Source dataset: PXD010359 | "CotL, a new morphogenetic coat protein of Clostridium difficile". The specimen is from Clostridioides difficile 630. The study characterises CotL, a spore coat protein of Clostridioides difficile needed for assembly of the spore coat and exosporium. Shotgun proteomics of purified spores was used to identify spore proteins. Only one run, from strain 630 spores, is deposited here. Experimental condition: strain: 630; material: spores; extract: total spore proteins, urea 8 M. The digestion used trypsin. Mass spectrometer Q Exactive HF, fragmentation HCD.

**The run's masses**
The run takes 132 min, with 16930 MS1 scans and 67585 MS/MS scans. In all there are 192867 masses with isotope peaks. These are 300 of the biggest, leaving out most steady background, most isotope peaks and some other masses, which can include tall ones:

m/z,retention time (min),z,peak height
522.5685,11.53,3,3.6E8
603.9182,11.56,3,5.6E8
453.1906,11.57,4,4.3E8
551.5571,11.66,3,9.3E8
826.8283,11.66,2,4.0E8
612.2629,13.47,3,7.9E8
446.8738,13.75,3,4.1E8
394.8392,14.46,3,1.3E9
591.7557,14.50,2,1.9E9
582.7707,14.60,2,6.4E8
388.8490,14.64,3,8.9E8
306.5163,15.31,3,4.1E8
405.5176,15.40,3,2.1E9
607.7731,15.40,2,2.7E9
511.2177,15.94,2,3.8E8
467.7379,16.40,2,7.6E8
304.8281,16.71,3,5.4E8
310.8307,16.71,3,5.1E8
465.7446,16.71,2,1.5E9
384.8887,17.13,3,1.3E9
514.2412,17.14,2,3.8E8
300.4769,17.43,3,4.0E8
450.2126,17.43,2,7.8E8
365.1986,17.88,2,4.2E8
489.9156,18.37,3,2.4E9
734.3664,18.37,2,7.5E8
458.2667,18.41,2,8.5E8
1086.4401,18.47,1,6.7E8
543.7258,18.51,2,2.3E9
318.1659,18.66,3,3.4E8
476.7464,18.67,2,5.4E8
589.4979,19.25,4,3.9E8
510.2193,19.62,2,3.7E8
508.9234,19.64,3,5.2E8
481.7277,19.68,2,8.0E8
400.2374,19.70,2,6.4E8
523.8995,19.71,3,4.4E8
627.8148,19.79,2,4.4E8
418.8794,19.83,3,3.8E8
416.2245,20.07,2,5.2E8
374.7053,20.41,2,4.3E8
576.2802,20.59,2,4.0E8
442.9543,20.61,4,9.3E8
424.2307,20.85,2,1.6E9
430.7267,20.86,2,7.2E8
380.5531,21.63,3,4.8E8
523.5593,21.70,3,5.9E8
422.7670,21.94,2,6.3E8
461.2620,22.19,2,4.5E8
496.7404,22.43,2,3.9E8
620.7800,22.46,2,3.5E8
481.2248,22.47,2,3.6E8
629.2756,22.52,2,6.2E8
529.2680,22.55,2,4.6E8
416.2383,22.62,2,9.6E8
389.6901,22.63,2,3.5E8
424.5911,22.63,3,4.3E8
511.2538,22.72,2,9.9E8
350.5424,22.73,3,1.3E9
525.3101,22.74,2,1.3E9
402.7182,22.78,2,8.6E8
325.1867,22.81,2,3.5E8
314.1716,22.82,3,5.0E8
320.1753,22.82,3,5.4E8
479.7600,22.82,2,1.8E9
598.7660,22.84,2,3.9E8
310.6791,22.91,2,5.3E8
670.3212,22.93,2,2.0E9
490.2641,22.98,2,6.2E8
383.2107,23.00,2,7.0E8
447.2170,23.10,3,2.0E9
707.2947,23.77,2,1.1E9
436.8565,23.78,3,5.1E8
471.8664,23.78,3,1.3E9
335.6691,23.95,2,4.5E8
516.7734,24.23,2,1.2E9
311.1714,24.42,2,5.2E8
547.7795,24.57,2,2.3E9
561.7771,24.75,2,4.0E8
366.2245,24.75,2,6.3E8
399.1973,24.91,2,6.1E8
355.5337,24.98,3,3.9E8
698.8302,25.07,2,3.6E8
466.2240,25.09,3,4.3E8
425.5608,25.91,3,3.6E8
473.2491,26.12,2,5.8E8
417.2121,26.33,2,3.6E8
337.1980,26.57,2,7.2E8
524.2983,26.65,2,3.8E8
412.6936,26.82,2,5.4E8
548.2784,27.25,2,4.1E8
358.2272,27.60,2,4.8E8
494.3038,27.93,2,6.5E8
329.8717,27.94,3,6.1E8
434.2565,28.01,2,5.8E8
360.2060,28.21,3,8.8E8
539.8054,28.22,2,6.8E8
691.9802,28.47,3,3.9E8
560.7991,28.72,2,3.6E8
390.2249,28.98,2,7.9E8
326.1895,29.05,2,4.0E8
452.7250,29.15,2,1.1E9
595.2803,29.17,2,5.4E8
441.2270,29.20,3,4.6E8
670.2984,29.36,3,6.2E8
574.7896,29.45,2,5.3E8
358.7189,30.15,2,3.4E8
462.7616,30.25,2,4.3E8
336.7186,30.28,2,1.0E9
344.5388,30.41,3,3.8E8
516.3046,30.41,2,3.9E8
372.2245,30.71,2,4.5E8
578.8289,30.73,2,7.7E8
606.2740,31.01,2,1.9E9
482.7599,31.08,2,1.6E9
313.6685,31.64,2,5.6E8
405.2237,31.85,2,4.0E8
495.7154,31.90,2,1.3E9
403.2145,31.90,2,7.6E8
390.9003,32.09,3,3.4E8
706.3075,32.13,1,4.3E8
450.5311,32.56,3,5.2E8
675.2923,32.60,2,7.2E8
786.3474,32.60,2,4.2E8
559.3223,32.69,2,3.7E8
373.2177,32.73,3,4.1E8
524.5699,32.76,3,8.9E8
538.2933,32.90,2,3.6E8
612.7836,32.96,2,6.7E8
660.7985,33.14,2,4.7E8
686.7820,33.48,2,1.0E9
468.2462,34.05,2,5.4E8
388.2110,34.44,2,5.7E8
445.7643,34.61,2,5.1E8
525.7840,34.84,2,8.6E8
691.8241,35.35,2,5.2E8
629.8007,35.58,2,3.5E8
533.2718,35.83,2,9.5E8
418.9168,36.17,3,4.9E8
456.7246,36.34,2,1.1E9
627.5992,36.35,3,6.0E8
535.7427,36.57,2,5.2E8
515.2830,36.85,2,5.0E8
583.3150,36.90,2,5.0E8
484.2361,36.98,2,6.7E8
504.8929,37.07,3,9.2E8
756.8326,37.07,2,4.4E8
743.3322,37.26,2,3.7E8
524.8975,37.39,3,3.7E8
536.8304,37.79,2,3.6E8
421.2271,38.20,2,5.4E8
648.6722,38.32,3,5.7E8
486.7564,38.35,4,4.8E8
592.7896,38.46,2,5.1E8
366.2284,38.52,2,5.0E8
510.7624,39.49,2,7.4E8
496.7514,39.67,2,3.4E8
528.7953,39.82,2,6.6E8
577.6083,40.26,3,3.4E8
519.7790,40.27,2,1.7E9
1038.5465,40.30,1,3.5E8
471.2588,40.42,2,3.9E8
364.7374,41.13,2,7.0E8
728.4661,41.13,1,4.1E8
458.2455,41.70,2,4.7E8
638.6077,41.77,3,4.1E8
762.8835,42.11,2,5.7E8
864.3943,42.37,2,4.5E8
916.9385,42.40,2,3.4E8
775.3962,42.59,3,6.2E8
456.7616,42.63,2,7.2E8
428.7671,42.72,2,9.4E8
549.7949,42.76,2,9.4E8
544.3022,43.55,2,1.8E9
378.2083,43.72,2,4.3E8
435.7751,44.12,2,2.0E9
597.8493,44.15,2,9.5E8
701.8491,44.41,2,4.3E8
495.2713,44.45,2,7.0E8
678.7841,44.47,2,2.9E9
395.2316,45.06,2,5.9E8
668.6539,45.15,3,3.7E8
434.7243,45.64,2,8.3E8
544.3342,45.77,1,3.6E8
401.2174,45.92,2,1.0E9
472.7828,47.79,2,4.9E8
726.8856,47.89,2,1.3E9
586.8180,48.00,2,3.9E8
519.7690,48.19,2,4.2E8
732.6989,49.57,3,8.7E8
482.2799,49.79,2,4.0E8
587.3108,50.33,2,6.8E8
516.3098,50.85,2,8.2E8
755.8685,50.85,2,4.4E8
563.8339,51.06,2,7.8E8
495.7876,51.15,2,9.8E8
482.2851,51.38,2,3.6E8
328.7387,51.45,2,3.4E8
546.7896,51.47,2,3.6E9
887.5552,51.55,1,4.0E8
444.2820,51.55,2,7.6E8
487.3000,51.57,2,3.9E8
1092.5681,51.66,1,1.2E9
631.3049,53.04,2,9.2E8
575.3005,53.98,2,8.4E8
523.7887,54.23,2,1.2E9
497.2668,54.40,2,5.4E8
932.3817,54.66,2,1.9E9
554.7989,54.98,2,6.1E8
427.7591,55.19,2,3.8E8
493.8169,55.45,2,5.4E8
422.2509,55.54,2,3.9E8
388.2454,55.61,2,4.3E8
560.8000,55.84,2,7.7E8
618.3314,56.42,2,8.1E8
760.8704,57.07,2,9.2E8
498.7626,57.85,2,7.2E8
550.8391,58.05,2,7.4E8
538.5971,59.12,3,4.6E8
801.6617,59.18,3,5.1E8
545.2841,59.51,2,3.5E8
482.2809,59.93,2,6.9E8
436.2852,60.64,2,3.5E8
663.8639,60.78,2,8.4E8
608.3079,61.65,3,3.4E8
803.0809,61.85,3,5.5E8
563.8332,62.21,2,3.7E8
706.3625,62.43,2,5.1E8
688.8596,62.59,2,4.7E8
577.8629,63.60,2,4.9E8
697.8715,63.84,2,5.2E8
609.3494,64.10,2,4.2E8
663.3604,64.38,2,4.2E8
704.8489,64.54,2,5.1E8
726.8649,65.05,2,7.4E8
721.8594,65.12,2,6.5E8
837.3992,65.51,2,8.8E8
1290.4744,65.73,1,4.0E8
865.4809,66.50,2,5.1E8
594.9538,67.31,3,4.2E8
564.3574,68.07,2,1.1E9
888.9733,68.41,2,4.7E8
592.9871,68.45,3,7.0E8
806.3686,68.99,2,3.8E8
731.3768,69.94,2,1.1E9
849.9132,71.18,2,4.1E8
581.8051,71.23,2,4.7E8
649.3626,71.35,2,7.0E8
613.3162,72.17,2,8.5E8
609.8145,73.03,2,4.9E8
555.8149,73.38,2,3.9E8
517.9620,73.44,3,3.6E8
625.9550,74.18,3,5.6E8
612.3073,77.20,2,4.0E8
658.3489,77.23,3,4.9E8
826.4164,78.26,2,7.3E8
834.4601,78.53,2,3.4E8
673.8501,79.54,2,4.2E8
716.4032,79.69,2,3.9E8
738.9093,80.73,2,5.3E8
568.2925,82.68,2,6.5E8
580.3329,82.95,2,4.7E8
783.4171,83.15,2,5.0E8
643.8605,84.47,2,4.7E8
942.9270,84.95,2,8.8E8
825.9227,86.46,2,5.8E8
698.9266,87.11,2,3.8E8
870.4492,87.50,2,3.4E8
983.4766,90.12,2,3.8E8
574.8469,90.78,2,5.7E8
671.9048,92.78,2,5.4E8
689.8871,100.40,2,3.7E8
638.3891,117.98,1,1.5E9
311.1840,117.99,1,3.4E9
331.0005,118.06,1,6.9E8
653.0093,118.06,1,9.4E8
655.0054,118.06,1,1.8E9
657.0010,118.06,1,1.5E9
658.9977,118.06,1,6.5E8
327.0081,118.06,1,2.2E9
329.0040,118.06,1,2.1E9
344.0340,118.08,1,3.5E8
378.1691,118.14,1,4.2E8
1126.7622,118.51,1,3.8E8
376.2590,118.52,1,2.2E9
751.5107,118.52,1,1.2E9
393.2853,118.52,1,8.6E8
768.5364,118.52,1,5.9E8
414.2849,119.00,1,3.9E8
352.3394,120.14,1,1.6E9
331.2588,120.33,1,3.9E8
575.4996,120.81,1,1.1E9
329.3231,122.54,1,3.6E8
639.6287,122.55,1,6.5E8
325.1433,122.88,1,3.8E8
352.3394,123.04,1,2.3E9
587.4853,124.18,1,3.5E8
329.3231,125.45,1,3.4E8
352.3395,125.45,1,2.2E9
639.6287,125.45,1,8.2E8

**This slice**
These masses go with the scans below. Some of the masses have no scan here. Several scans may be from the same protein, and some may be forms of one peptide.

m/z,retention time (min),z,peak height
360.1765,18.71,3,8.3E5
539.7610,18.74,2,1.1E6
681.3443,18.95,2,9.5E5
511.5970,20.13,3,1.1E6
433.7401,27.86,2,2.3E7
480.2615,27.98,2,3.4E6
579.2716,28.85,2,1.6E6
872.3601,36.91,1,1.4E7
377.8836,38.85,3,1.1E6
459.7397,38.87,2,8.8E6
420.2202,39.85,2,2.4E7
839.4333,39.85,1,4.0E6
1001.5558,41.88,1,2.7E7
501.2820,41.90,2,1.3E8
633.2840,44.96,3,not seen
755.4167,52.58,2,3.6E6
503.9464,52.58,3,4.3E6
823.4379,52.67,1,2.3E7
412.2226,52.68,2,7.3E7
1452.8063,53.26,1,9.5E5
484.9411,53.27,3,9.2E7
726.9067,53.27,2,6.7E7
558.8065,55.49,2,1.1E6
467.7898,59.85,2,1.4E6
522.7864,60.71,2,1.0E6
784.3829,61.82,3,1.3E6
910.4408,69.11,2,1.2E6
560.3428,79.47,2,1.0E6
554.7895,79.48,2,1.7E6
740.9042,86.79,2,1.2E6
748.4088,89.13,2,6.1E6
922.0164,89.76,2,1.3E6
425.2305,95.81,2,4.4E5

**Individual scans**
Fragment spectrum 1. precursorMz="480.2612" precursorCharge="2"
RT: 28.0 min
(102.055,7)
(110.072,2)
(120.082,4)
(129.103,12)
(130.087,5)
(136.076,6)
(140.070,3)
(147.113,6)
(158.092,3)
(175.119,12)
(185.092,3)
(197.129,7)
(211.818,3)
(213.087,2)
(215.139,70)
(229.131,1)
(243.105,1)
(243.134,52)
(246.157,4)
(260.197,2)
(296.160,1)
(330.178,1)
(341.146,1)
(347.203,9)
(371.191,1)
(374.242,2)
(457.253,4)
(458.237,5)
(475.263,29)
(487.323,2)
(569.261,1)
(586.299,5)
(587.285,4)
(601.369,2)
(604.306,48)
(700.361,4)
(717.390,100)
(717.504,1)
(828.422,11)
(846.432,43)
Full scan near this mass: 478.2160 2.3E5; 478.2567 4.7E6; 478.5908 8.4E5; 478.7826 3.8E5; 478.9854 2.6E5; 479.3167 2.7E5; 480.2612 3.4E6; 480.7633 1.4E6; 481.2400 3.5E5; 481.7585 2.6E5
Peptide call: IEIEQTAR
How sure: very strong
Matched peaks: {"102.055": "imm E", "158.092": "y1-NH3", "175.119": "y1", "215.139": "a2", "229.131": "y2-NH3", "243.134": "b2", "246.157": "y2", "330.178": "y3-NH3", "347.203": "y3", "371.191": "int. IEQ", "457.253": "y4-H2O", "458.237": "y4-NH3", "475.263": "y4", "586.299": "y5-H2O", "587.285": "y5-NH3", "604.306": "y5", "700.361": "y6-NH3", "717.390": "y6", "828.422": "y7-H2O", "846.432": "y7"}

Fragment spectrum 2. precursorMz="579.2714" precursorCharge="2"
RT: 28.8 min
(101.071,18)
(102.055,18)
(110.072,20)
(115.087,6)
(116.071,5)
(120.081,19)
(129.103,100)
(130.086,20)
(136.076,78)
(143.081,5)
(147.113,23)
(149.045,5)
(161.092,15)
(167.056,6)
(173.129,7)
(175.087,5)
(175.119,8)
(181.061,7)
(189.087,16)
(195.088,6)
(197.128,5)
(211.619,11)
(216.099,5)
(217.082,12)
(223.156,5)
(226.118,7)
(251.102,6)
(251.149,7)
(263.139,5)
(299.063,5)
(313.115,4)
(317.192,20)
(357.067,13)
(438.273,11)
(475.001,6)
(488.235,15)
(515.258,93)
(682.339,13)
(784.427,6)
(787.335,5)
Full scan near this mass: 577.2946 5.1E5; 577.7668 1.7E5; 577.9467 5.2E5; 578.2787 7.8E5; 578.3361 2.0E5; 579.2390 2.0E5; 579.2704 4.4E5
Peptide call: none found

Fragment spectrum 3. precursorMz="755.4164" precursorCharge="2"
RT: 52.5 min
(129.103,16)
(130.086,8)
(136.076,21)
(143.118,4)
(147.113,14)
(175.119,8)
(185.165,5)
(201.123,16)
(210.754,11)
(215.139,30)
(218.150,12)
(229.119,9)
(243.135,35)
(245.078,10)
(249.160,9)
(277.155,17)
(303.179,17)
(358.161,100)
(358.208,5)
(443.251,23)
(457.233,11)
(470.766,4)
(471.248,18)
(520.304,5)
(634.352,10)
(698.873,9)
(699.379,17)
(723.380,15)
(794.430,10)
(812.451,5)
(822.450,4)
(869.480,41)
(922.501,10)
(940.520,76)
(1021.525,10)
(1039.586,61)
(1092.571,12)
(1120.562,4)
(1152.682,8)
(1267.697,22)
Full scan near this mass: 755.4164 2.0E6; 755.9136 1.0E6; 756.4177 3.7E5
Peptide call: IEDIVAGIH(cam)TSVAK
How sure: moderate
Matched peaks: {"129.103": "y1-H2O", "130.086": "y1-NH3", "147.113": "y1", "201.123": "y2-NH3", "215.139": "a2", "218.150": "y2", "229.119": "int. DI", "243.135": "b2", "245.078": "int. ED", "358.161": "b3", "443.251": "a4", "457.233": "int. EDIV", "470.766": "y9 2+", "471.248": "b4", "520.304": "y10 2+", "634.352": "y12 2+", "698.873": "y13 2+", "699.379": "y6", "812.451": "y7", "869.480": "y8", "922.501": "y9-H2O", "940.520": "y9", "1039.586": "y10", "1152.682": "y11", "1267.697": "y12"}

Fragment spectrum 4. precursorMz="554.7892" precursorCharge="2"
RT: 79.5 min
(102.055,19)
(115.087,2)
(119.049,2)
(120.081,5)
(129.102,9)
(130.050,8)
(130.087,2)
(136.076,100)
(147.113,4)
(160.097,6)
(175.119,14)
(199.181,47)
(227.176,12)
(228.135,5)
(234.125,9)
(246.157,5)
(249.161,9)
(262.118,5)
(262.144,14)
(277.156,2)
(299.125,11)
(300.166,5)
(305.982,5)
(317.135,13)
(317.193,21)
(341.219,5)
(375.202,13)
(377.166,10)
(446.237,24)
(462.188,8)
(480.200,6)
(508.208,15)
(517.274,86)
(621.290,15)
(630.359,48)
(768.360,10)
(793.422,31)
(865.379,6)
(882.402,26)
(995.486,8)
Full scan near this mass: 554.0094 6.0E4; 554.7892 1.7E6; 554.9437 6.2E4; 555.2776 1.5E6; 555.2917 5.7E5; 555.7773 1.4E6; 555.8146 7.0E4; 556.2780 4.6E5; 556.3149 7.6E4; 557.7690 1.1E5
Peptide call: LLNFLMN(deam)DK
How sure: very strong
Matched peaks: {"120.081": "imm F", "129.102": "y1-H2O", "130.087": "y1-NH3", "147.113": "y1", "199.181": "a2", "227.176": "b2", "341.219": "b3", "375.202": "int. LNF", "377.166": "y3", "508.208": "y4", "621.290": "y5", "768.360": "y6", "865.379": "y7-NH3", "882.402": "y7", "995.486": "y8"}

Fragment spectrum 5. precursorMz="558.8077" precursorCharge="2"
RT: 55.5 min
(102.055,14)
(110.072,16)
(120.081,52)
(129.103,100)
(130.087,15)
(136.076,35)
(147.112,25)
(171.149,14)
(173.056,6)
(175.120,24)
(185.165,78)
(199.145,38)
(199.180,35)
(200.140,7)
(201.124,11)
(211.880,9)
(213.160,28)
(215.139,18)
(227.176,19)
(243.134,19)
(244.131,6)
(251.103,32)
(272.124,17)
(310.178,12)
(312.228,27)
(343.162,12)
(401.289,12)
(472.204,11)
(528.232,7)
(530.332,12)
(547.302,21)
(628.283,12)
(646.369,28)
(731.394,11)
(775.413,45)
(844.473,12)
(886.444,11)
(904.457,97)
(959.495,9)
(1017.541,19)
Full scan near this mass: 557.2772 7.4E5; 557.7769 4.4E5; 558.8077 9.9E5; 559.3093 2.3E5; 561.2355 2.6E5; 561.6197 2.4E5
Peptide call: VLEEVC(cam)IVR
How sure: very strong
Matched peaks: {"102.055": "imm E", "175.120": "y1", "185.165": "a2", "213.160": "b2", "547.302": "y4", "646.369": "y5", "775.413": "y6", "886.444": "y7-H2O", "904.457": "y7", "1017.541": "y8"}

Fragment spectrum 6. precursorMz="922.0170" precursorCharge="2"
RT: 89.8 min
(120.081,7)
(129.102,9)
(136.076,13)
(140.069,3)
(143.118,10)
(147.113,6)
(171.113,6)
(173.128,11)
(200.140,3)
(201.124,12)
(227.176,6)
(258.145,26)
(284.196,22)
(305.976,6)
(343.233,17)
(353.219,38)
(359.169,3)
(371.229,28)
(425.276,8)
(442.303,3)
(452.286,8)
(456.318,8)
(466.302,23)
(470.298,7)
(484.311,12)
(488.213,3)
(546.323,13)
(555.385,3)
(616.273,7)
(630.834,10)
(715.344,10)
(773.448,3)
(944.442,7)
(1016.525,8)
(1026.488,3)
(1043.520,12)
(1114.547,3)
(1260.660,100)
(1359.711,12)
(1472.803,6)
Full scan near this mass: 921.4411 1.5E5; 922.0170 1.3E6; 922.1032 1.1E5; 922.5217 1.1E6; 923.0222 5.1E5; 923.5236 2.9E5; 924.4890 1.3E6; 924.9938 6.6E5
Peptide call: SIGILVPFNEQVTQVAK
How sure: very strong
Matched peaks: {"120.081": "imm F", "129.102": "y1-H2O", "143.118": "int. IG-CO", "147.113": "y1", "171.113": "int. IG", "173.128": "a2", "200.140": "y2-H2O", "201.124": "b2", "227.176": "int. IL", "258.145": "b3", "284.196": "int. IGI", "343.233": "a4", "353.219": "b4-H2O", "359.169": "int. PFN", "371.229": "b4", "456.318": "a5", "466.302": "b5-H2O", "484.311": "b5", "488.213": "int. PFNE", "546.323": "y5", "616.273": "int. PFNEQ", "630.834": "y11 2+", "715.344": "int. PFNEQV", "773.448": "y7", "1016.525": "y9", "1260.660": "y11", "1359.711": "y12", "1472.803": "y13"}

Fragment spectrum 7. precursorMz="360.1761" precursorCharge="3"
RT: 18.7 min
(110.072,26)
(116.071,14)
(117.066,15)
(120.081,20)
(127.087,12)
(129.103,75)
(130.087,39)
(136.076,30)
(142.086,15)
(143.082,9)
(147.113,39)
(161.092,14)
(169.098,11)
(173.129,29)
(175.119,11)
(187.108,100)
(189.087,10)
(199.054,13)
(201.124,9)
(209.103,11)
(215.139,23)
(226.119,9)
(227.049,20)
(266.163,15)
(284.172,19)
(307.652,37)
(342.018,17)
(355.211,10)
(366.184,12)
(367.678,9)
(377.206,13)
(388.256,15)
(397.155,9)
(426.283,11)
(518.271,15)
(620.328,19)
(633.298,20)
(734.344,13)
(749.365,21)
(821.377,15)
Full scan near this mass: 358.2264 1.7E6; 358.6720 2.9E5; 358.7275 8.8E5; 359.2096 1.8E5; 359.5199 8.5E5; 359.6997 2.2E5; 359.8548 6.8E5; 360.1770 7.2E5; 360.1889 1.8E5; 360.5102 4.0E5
Peptide call: GSISTDYAHK
How sure: very strong
Matched peaks: {"110.072": "imm H", "117.066": "a2", "129.103": "y1-H2O", "130.087": "y1-NH3", "136.076": "imm Y", "147.113": "y1", "266.163": "y2-H2O", "284.172": "y2", "355.211": "y3", "367.678": "y6 2+", "518.271": "y4", "633.298": "y5", "734.344": "y6", "821.377": "y7"}

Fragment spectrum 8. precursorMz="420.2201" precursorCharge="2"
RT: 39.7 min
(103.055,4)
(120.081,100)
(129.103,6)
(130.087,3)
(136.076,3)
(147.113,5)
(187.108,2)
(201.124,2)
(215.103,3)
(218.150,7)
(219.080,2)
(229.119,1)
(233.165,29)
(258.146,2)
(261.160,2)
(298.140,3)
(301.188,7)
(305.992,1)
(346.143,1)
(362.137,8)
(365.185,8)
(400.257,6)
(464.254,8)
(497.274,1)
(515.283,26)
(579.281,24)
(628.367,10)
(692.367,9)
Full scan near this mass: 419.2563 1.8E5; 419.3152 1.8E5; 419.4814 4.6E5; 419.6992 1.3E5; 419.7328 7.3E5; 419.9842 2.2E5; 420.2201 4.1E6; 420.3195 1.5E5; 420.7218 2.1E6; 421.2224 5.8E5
Peptide call: FLDVM(ox)AK
How sure: very strong
Matched peaks: {"120.081": "imm F", "129.103": "y1-H2O", "130.087": "y1-NH3", "147.113": "y1", "187.108": "int. DV-CO", "201.124": "y2-NH3", "215.103": "int. DV", "218.150": "y2", "219.080": "int. M(ox)A", "229.119": "int. LD", "233.165": "a2", "261.160": "b2", "301.188": "y3-CH4SO", "362.137": "int. DVM(ox)", "365.185": "y3", "400.257": "y4-CH4SO", "464.254": "y4", "515.283": "y5-CH4SO", "579.281": "y5", "628.367": "y6-CH4SO", "692.367": "y6"}

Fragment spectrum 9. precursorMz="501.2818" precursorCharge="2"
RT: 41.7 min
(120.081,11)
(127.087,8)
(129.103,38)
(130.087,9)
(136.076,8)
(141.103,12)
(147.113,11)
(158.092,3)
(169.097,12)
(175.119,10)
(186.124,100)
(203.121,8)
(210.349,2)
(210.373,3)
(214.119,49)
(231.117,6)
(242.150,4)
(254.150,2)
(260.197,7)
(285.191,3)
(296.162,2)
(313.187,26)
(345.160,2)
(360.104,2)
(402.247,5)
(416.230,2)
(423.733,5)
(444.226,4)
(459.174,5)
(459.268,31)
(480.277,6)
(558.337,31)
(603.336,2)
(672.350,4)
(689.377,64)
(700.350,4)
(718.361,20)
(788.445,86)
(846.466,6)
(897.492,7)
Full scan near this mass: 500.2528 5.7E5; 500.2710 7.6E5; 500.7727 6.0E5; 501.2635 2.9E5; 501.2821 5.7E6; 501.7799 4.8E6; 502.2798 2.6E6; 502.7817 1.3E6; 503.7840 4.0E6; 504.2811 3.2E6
Peptide call: NVVMVGGVAR
How sure: very strong
Matched peaks: {"158.092": "y1-NH3", "175.119": "y1", "186.124": "a2", "203.121": "int. VM-CO", "214.119": "b2", "231.117": "int. VM", "285.191": "a3", "296.162": "b3-NH3", "313.187": "b3", "345.160": "int. MVGG", "402.247": "y4", "416.230": "a4", "444.226": "b4", "459.268": "y5", "558.337": "y6", "672.350": "y7-NH3", "689.377": "y7", "788.445": "y8"}

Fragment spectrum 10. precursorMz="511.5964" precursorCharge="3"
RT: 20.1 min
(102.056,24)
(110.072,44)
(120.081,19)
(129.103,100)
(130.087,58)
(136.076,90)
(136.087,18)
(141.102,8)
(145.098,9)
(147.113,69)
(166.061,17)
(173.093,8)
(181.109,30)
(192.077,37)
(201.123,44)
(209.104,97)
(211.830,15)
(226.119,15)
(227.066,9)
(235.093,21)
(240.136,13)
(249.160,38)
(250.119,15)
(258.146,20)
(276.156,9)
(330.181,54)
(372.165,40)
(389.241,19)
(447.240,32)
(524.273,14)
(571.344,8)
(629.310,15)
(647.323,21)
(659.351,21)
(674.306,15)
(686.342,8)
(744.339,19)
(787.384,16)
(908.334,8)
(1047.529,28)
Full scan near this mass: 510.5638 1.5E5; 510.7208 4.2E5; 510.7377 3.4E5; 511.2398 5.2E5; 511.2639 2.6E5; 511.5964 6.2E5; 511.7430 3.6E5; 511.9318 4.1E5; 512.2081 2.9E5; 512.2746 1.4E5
Peptide call: AHYITGNKEELEK picked at isotope +1
How sure: very strong
Matched peaks: {"102.056": "imm E", "110.072": "imm H", "129.103": "y1-H2O", "130.087": "y1-NH3", "136.076": "imm Y", "147.113": "y1", "181.109": "a2", "209.104": "b2", "258.146": "y2-H2O", "276.156": "y2", "372.165": "b3", "389.241": "y3", "524.273": "y9 2+", "629.310": "y5-H2O", "647.323": "y5", "1047.529": "y9"}

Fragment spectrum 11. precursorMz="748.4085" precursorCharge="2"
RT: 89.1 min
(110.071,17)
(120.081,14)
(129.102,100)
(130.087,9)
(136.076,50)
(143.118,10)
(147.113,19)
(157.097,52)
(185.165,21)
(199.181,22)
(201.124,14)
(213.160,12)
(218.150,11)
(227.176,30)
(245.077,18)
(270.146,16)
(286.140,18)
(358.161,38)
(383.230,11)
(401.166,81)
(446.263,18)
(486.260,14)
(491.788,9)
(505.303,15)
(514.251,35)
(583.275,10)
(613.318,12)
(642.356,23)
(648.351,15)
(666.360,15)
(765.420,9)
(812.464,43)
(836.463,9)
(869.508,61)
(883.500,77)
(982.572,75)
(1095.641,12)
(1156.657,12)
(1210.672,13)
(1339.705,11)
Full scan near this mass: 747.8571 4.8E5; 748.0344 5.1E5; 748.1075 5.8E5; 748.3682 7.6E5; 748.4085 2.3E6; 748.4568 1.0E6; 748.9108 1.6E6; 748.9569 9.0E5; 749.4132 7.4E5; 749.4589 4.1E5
Peptide call: (carb)-IEDIVAGIHTSVAK
How sure: strong
Matched peaks: {"110.071": "imm H", "129.102": "a1", "130.087": "y1-NH3", "147.113": "y1", "157.097": "b1", "185.165": "int. IV-CO", "201.124": "y2-NH3", "213.160": "int. IV", "218.150": "y2", "245.077": "int. ED", "286.140": "b2", "358.161": "int. EDI", "401.166": "b3", "491.788": "y10 2+", "505.303": "y5", "514.251": "b4", "613.318": "b5", "642.356": "y6", "666.360": "b13-H2O 2+", "812.464": "y8", "883.500": "y9", "982.572": "y10", "1095.641": "y11", "1210.672": "y12"}

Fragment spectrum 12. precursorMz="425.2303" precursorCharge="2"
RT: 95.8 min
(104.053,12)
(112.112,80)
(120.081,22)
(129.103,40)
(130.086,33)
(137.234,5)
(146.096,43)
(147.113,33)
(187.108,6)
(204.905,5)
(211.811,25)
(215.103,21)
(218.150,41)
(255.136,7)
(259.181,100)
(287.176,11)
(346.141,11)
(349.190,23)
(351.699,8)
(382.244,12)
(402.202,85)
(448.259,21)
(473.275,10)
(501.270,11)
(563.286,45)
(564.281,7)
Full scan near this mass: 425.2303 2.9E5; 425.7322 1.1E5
Peptide call: (+26)-FLDVMAK
How sure: strong
Matched peaks: {"104.053": "imm M", "120.081": "imm F", "129.103": "y1-H2O", "130.086": "y1-NH3", "146.096": "a1", "147.113": "y1", "187.108": "int. DV-CO", "215.103": "int. DV", "218.150": "y2", "259.181": "a2", "287.176": "b2", "346.141": "int. DVM", "349.190": "y3", "402.202": "b3", "448.259": "y4", "473.275": "a4", "501.270": "b4", "563.286": "y5"}

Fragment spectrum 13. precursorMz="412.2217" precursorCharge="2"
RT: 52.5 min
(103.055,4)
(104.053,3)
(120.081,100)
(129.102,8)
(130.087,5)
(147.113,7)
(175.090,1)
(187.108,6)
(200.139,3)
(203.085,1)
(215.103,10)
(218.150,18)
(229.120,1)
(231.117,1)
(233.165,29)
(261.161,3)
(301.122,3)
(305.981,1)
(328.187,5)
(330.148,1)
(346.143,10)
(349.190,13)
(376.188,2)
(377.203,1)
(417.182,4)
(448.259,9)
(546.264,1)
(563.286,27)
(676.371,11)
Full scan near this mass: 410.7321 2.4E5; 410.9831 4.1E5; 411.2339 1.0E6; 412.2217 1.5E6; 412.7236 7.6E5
Compared with scan 8, the neutral mass is about 16.00 Da lighter. Recurring here: that scan's b2, y1 and y2. Moved by the same mass: scan 8's y3 to 349.190, y4 to 448.259, y5 to 563.286, y6 to 676.371.
Peptide call: FLDVMAK
How sure: very strong
Matched peaks: {"104.053": "imm M", "120.081": "imm F", "129.102": "y1-H2O", "130.087": "y1-NH3", "147.113": "y1", "175.090": "int. MA-CO", "187.108": "int. DV-CO", "200.139": "y2-H2O", "203.085": "int. MA", "215.103": "int. DV", "218.150": "y2", "229.120": "int. LD", "231.117": "int. VM", "233.165": "a2", "261.161": "b2", "328.187": "int. LDV", "346.143": "int. DVM", "349.190": "y3", "376.188": "b3", "417.182": "int. DVMA", "448.259": "y4", "546.264": "y5-NH3", "563.286": "y5", "676.371": "y6"}

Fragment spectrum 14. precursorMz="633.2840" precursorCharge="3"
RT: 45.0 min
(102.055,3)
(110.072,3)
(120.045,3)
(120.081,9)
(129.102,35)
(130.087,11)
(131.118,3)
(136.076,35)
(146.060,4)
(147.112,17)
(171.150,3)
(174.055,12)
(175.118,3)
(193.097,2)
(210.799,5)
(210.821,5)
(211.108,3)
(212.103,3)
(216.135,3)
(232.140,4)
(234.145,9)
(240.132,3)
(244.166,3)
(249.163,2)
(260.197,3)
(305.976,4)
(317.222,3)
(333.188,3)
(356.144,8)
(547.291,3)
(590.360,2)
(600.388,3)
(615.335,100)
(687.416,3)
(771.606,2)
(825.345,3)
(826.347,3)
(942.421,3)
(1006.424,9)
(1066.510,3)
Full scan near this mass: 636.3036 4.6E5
Peptide call: no confident match

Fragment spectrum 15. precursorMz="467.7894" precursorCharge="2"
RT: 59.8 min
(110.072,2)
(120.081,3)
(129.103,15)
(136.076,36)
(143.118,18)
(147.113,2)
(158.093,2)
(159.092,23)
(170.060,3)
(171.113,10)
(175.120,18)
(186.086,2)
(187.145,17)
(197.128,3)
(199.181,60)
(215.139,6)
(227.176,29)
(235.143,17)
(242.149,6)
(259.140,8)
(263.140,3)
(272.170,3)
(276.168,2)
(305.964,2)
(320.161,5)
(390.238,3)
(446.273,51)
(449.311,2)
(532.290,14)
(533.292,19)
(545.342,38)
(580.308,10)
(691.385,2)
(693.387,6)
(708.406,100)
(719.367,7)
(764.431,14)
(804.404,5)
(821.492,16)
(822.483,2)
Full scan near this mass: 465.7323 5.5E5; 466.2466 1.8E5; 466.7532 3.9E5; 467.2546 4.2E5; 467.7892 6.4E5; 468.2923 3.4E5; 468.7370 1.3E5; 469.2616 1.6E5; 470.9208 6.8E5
Peptide call: LLYVGITR
How sure: very strong
Matched peaks: {"136.076": "imm Y", "143.118": "int. GI-CO", "158.093": "y1-NH3", "171.113": "int. GI", "175.120": "y1", "187.145": "int. IT-CO", "197.128": "int. IT-H2O", "199.181": "a2", "215.139": "int. IT", "227.176": "b2", "235.143": "int. YV-CO", "259.140": "y2-NH3", "263.140": "int. YV", "276.168": "y2", "320.161": "int. YVG", "390.238": "b3", "446.273": "y4", "545.342": "y5", "691.385": "y6-NH3", "708.406": "y6", "821.492": "y7"}

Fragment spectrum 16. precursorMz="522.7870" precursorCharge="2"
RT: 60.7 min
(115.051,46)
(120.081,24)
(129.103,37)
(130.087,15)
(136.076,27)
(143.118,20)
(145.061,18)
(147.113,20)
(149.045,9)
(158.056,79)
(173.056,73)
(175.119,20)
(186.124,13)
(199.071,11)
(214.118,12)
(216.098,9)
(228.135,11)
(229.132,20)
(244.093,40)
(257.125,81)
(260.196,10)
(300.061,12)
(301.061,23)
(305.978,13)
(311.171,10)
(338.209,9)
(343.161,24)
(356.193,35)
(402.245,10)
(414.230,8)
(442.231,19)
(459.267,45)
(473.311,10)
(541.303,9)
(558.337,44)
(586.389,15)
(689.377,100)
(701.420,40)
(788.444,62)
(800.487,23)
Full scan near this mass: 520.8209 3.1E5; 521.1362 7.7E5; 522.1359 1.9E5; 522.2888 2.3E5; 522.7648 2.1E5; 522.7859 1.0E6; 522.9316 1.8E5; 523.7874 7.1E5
Compared with scan 9, this peptide measures about 43.01 Da heavier. Recurring here: scan 9's y1, y4, y5, y6, y7 and y8. Moved by the same mass: that scan's b2 to 257.125, b3 to 356.193.
Peptide call: (carb)-NVVMVGGVAR
How sure: strong
Matched peaks: {"115.051": "int. GG", "158.056": "b1", "175.119": "y1", "214.118": "int. VGG", "228.135": "int. GVA", "229.132": "a2", "257.125": "b2", "356.193": "b3", "402.245": "y4", "459.267": "y5", "558.337": "y6", "689.377": "y7", "788.444": "y8"}

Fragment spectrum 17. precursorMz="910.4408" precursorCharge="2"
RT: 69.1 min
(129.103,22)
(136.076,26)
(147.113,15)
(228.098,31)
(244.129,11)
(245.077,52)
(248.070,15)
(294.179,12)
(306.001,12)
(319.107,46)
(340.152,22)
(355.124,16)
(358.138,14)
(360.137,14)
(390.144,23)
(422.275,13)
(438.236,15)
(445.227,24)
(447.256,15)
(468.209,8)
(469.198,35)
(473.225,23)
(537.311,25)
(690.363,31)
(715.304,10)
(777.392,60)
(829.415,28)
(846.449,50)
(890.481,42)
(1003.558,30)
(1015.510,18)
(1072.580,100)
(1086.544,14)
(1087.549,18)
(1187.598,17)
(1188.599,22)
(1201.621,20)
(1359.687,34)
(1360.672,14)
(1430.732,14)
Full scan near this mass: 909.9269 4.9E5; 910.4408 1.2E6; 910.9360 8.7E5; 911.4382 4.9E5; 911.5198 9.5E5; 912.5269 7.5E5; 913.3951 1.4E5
Peptide call: unidentified

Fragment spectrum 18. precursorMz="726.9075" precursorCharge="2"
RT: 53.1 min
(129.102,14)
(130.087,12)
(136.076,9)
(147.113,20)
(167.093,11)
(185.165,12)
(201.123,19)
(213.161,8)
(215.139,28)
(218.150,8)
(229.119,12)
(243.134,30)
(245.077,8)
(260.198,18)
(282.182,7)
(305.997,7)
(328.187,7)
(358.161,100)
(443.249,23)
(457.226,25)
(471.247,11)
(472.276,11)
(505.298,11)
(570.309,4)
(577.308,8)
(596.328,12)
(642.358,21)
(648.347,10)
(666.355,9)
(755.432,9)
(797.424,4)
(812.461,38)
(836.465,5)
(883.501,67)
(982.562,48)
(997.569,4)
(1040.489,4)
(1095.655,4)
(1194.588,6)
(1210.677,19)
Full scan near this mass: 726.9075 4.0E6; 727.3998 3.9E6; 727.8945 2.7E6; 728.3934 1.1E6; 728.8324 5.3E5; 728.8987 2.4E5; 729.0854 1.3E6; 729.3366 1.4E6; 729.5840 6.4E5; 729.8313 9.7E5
Compared with scan 11, this peptide measures about 43.00 Da lighter. The peaks in common include that scan's y2, y5, y6, y8, y9, y10, y11 and y12. Moved by the same mass: scan 11's b2 to 243.134, b3 to 358.161, b4 to 471.247, b5 to 570.309.
Peptide call: IEDIVAGIHTSVAK
How sure: very strong
Matched peaks: {"129.102": "y1-H2O", "130.087": "y1-NH3", "147.113": "y1", "185.165": "int. IV-CO", "201.123": "y2-NH3", "213.161": "int. IV", "215.139": "a2", "218.150": "y2", "229.119": "int. DI", "243.134": "b2", "245.077": "int. ED", "328.187": "int. DIV", "358.161": "b3", "443.249": "a4", "457.226": "int. EDIV", "471.247": "b4", "505.298": "y5", "570.309": "b5", "642.358": "y6", "755.432": "y7", "812.461": "y8", "883.501": "y9", "982.562": "y10", "1095.655": "y11", "1210.677": "y12"}

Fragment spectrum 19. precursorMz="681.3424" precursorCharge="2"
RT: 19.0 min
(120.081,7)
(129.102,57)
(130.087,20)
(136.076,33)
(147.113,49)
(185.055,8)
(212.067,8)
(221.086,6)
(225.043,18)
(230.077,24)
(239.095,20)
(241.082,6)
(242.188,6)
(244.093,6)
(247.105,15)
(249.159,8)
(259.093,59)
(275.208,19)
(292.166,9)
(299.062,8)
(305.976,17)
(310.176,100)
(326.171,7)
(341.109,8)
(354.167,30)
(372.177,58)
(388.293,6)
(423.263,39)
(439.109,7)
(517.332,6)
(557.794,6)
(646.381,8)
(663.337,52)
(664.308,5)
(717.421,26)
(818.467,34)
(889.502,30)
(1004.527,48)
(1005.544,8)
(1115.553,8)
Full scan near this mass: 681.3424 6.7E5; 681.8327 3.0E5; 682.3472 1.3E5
Peptide call: none found
Seems to contain ions of: DNQDATAEELKK [z=2] - y1 147.113, b2 230.077, y2 275.208, y3 388.293, y4 517.332, y5 646.381, y7 818.467, y8 889.502, y9 1004.527

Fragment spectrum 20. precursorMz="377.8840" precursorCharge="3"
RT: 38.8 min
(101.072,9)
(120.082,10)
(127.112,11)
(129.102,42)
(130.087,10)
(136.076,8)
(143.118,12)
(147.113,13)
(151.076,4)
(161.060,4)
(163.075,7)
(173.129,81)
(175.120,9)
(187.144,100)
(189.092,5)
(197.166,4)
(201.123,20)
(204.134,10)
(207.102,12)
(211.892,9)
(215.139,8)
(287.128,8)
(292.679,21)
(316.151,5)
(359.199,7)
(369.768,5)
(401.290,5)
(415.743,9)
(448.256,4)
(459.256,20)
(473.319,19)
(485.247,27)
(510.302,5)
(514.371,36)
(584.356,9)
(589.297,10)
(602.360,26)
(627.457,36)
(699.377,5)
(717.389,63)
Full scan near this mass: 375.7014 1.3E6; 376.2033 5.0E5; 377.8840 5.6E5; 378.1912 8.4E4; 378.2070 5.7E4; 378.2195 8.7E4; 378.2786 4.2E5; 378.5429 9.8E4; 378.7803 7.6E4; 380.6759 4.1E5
Peptide call: TLSLDEGLRK
How sure: very strong
Matched peaks: {"129.102": "y1-H2O", "130.087": "y1-NH3", "147.113": "y1", "173.129": "int. LS-CO", "187.144": "a2", "201.123": "int. LS", "215.139": "b2", "292.679": "y5-H2O 2+", "316.151": "int. SLD", "359.199": "y6 2+", "415.743": "y7 2+", "459.256": "y8 2+", "473.319": "y4", "584.356": "y5-H2O", "602.360": "y5", "699.377": "y6-H2O", "717.389": "y6"}

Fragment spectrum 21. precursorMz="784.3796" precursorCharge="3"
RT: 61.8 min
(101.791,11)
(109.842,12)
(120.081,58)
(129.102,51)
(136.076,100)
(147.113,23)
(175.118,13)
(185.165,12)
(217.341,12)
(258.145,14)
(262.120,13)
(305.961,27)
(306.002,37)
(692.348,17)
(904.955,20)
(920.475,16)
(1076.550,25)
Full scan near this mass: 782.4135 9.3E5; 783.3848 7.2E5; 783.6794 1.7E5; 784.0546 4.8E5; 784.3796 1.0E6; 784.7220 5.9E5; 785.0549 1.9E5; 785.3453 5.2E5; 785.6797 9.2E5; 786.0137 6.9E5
Peptide call: no reliable match

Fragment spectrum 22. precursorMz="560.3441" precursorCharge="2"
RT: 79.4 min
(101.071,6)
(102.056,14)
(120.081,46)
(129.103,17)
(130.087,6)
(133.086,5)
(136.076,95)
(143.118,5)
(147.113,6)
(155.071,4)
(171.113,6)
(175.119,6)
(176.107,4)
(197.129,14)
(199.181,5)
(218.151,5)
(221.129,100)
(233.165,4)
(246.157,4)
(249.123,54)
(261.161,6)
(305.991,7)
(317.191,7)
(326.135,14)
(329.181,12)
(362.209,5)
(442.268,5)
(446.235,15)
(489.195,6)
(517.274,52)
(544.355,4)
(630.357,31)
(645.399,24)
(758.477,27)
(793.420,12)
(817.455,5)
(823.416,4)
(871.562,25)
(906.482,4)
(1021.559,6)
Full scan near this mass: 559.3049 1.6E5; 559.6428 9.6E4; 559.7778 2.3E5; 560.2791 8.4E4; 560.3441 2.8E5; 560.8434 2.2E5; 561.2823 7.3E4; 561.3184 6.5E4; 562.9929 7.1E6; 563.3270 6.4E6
Peptide call: TFIITNLVAK
How sure: very strong
Matched peaks: {"120.081": "imm F", "129.103": "y1-H2O", "130.087": "y1-NH3", "143.118": "int. VA-CO", "147.113": "y1", "171.113": "int. VA", "218.151": "y2", "221.129": "a2", "233.165": "int. FI-CO", "249.123": "b2", "261.161": "int. FI", "329.181": "int. ITN", "362.209": "b3", "442.268": "int. IITN", "544.355": "y5", "645.399": "y6", "758.477": "y7", "871.562": "y8"}

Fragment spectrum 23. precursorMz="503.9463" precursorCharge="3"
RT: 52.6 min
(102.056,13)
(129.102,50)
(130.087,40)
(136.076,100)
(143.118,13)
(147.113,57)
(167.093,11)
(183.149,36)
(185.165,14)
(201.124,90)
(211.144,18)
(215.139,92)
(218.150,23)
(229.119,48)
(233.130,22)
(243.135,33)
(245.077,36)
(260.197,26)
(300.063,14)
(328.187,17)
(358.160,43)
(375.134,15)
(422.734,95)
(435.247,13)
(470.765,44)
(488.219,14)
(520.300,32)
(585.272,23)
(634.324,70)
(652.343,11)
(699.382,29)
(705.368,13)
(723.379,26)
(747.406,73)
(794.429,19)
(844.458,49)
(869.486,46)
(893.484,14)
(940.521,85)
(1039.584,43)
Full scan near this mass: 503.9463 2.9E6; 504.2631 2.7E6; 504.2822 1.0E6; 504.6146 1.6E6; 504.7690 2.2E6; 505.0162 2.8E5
Compared with scan 18, the neutral mass is about 57.02 Da heavier. Shared peaks include scan 18's b2, b3, y1 and y2. Moved by the same mass: scan 18's y6 to 699.382, y8 to 869.486, y9 to 940.521, y10 to 1039.584.
Peptide call: IEDIVAGIH(cam)TSVAK
How sure: moderate
Matched peaks: {"102.056": "imm E", "129.102": "y1-H2O", "130.087": "y1-NH3", "147.113": "y1", "201.124": "y2-NH3", "215.139": "a2", "218.150": "y2", "229.119": "int. DI", "243.135": "b2", "245.077": "int. ED", "328.187": "int. DIV", "358.160": "b3", "435.247": "y8 2+", "470.765": "y9 2+", "520.300": "y10 2+", "699.382": "y6", "869.486": "y8", "940.521": "y9", "1039.584": "y10"}

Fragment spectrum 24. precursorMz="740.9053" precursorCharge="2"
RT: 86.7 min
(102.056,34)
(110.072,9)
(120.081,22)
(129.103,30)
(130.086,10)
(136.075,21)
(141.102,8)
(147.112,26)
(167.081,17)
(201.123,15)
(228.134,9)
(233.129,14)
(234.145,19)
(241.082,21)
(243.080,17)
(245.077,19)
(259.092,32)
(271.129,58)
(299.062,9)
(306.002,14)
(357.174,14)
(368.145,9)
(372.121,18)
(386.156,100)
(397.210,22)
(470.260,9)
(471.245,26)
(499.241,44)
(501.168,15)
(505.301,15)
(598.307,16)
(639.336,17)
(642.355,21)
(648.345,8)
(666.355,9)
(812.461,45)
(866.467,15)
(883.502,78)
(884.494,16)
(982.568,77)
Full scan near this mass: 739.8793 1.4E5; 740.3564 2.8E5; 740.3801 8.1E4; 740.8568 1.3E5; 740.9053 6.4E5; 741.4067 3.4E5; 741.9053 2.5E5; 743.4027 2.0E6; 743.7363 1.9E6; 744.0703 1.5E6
Relative to scan 18, the neutral mass is about 28.00 Da heavier. The peaks in common include that scan's y1, y5, y6, y8, y9 and y10. Moved by the same mass: scan 18's b2 to 271.129, b3 to 386.156, b4 to 499.241, b5 to 598.307.
Peptide call: (fo)-IEDIVAGIHTSVAK
How sure: strong
Matched peaks: {"102.056": "imm E", "110.072": "imm H", "129.103": "y1-H2O", "130.086": "y1-NH3", "147.112": "y1", "201.123": "y2-NH3", "228.134": "int. VAG", "245.077": "int. ED", "271.129": "b2", "368.145": "b3-H2O", "386.156": "b3", "471.245": "a4", "499.241": "b4", "505.301": "y5", "598.307": "b5", "642.355": "y6", "812.461": "y8", "866.467": "y9-NH3", "883.502": "y9", "982.568": "y10"}

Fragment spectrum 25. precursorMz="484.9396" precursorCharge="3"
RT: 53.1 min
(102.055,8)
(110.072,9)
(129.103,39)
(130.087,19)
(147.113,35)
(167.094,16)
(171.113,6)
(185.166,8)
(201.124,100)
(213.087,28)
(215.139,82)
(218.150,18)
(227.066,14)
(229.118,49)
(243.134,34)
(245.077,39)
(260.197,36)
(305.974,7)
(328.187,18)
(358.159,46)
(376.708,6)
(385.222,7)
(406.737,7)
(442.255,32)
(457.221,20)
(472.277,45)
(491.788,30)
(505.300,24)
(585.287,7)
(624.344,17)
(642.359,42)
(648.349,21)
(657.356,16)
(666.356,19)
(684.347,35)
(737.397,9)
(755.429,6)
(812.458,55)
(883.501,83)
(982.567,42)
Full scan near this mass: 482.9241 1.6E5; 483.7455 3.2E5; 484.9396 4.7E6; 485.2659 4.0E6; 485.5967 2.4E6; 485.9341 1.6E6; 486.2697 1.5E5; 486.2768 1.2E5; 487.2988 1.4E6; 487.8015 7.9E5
Same neutral mass as scan 18, at another charge and at about the same time. The peaks in common include that scan's y1, y2, y5, y6, y7, y8, y9 and y10.
Peptide call: IEDIVAGIHTSVAK
How sure: very strong
Matched peaks: {"102.055": "imm E", "110.072": "imm H", "129.103": "y1-H2O", "130.087": "y1-NH3", "147.113": "y1", "171.113": "int. VA", "201.124": "y2-NH3", "215.139": "a2", "218.150": "y2", "227.066": "int. ED-H2O", "229.118": "int. DI", "243.134": "b2", "245.077": "int. ED", "328.187": "int. DIV", "358.159": "b3", "406.737": "y8 2+", "442.255": "y9 2+", "491.788": "y10 2+", "505.300": "y5", "624.344": "y6-H2O", "642.359": "y6", "755.429": "y7", "812.458": "y8", "883.501": "y9", "982.567": "y10"}

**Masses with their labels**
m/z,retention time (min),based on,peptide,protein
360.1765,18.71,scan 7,GSISTDYAHK,DNA 3'-5' helicase (Q18AN6)
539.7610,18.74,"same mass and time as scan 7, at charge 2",GSISTDYAHK,DNA 3'-5' helicase (Q18AN6)
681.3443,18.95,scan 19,unknown,-
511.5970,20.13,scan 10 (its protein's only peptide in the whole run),AHYITGNKEELEK picked at isotope +1,"ABC-type transport system, multidrug-family ATP-binding protein (Q18C24) (rests on one peptide)"
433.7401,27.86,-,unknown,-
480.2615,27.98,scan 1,IEIEQTAR,DNA 3'-5' helicase (Q18AN6)
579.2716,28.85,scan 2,unknown,-
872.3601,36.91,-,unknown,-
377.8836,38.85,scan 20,TLSLDEGLRK,DNA 3'-5' helicase (Q18AN6)
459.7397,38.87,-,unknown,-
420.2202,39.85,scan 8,FLDVM(ox)AK,hadI
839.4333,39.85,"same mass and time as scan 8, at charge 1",FLDVM(ox)AK,hadI
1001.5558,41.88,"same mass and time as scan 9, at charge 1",NVVMVGGVAR,hadI
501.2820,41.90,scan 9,NVVMVGGVAR,hadI
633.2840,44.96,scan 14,unknown,-
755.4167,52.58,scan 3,IEDIVAGIH(cam)TSVAK (uncertain),"hadI, if the peptide is right"
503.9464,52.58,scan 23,IEDIVAGIH(cam)TSVAK (uncertain),"hadI, if the peptide is right"
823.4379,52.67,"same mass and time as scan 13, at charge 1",FLDVMAK,hadI
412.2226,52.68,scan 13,FLDVMAK,hadI
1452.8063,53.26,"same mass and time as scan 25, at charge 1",IEDIVAGIHTSVAK,hadI
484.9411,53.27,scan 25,IEDIVAGIHTSVAK,hadI
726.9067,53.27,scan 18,IEDIVAGIHTSVAK,hadI
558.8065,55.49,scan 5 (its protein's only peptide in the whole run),VLEEVC(cam)IVR,"ABC-type transport system, multidrug-family ATP-binding protein (Q18C24) (rests on one peptide)"
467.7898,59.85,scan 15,LLYVGITR,DNA 3'-5' helicase (Q18AN6)
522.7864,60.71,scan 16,(carb)-NVVMVGGVAR,hadI
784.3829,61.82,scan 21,unknown,-
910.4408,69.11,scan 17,unknown,-
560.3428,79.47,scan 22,TFIITNLVAK,DNA 3'-5' helicase (Q18AN6)
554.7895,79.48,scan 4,LLNFLMN(deam)DK,hadI
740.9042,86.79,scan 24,(fo)-IEDIVAGIHTSVAK,hadI
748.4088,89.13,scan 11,(carb)-IEDIVAGIHTSVAK,hadI
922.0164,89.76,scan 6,SIGILVPFNEQVTQVAK,DNA 3'-5' helicase (Q18AN6)
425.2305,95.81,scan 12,(+26)-FLDVMAK,hadI

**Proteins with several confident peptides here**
- Scans 1, 6, 7, 15, 20 and 22: 6 peptides of DNA 3'-5' helicase (CD630_10380, Q18AN6). These scans cover residues 32-41, 228-237, 376-383, 396-412, 667-676 and 688-695 of its 739 residues.
- Scans 4, 8, 9, 11, 12, 13, 16, 18, 24 and 25: 4 peptides of 2-hydroxyisocaproyl-CoA dehydratase activator (hadI, Q5U925). These scans cover residues 116-124, 132-138, 182-195 and 209-218 of its 266 residues. Scans 3 and 23 may belong here too.
- Scans 5 and 10: 2 peptides of ABC-type transport system, multidrug-family ATP-binding protein (CD630_15040, Q18C24). These scans cover residues 74-82 and 221-233 of its 291 residues.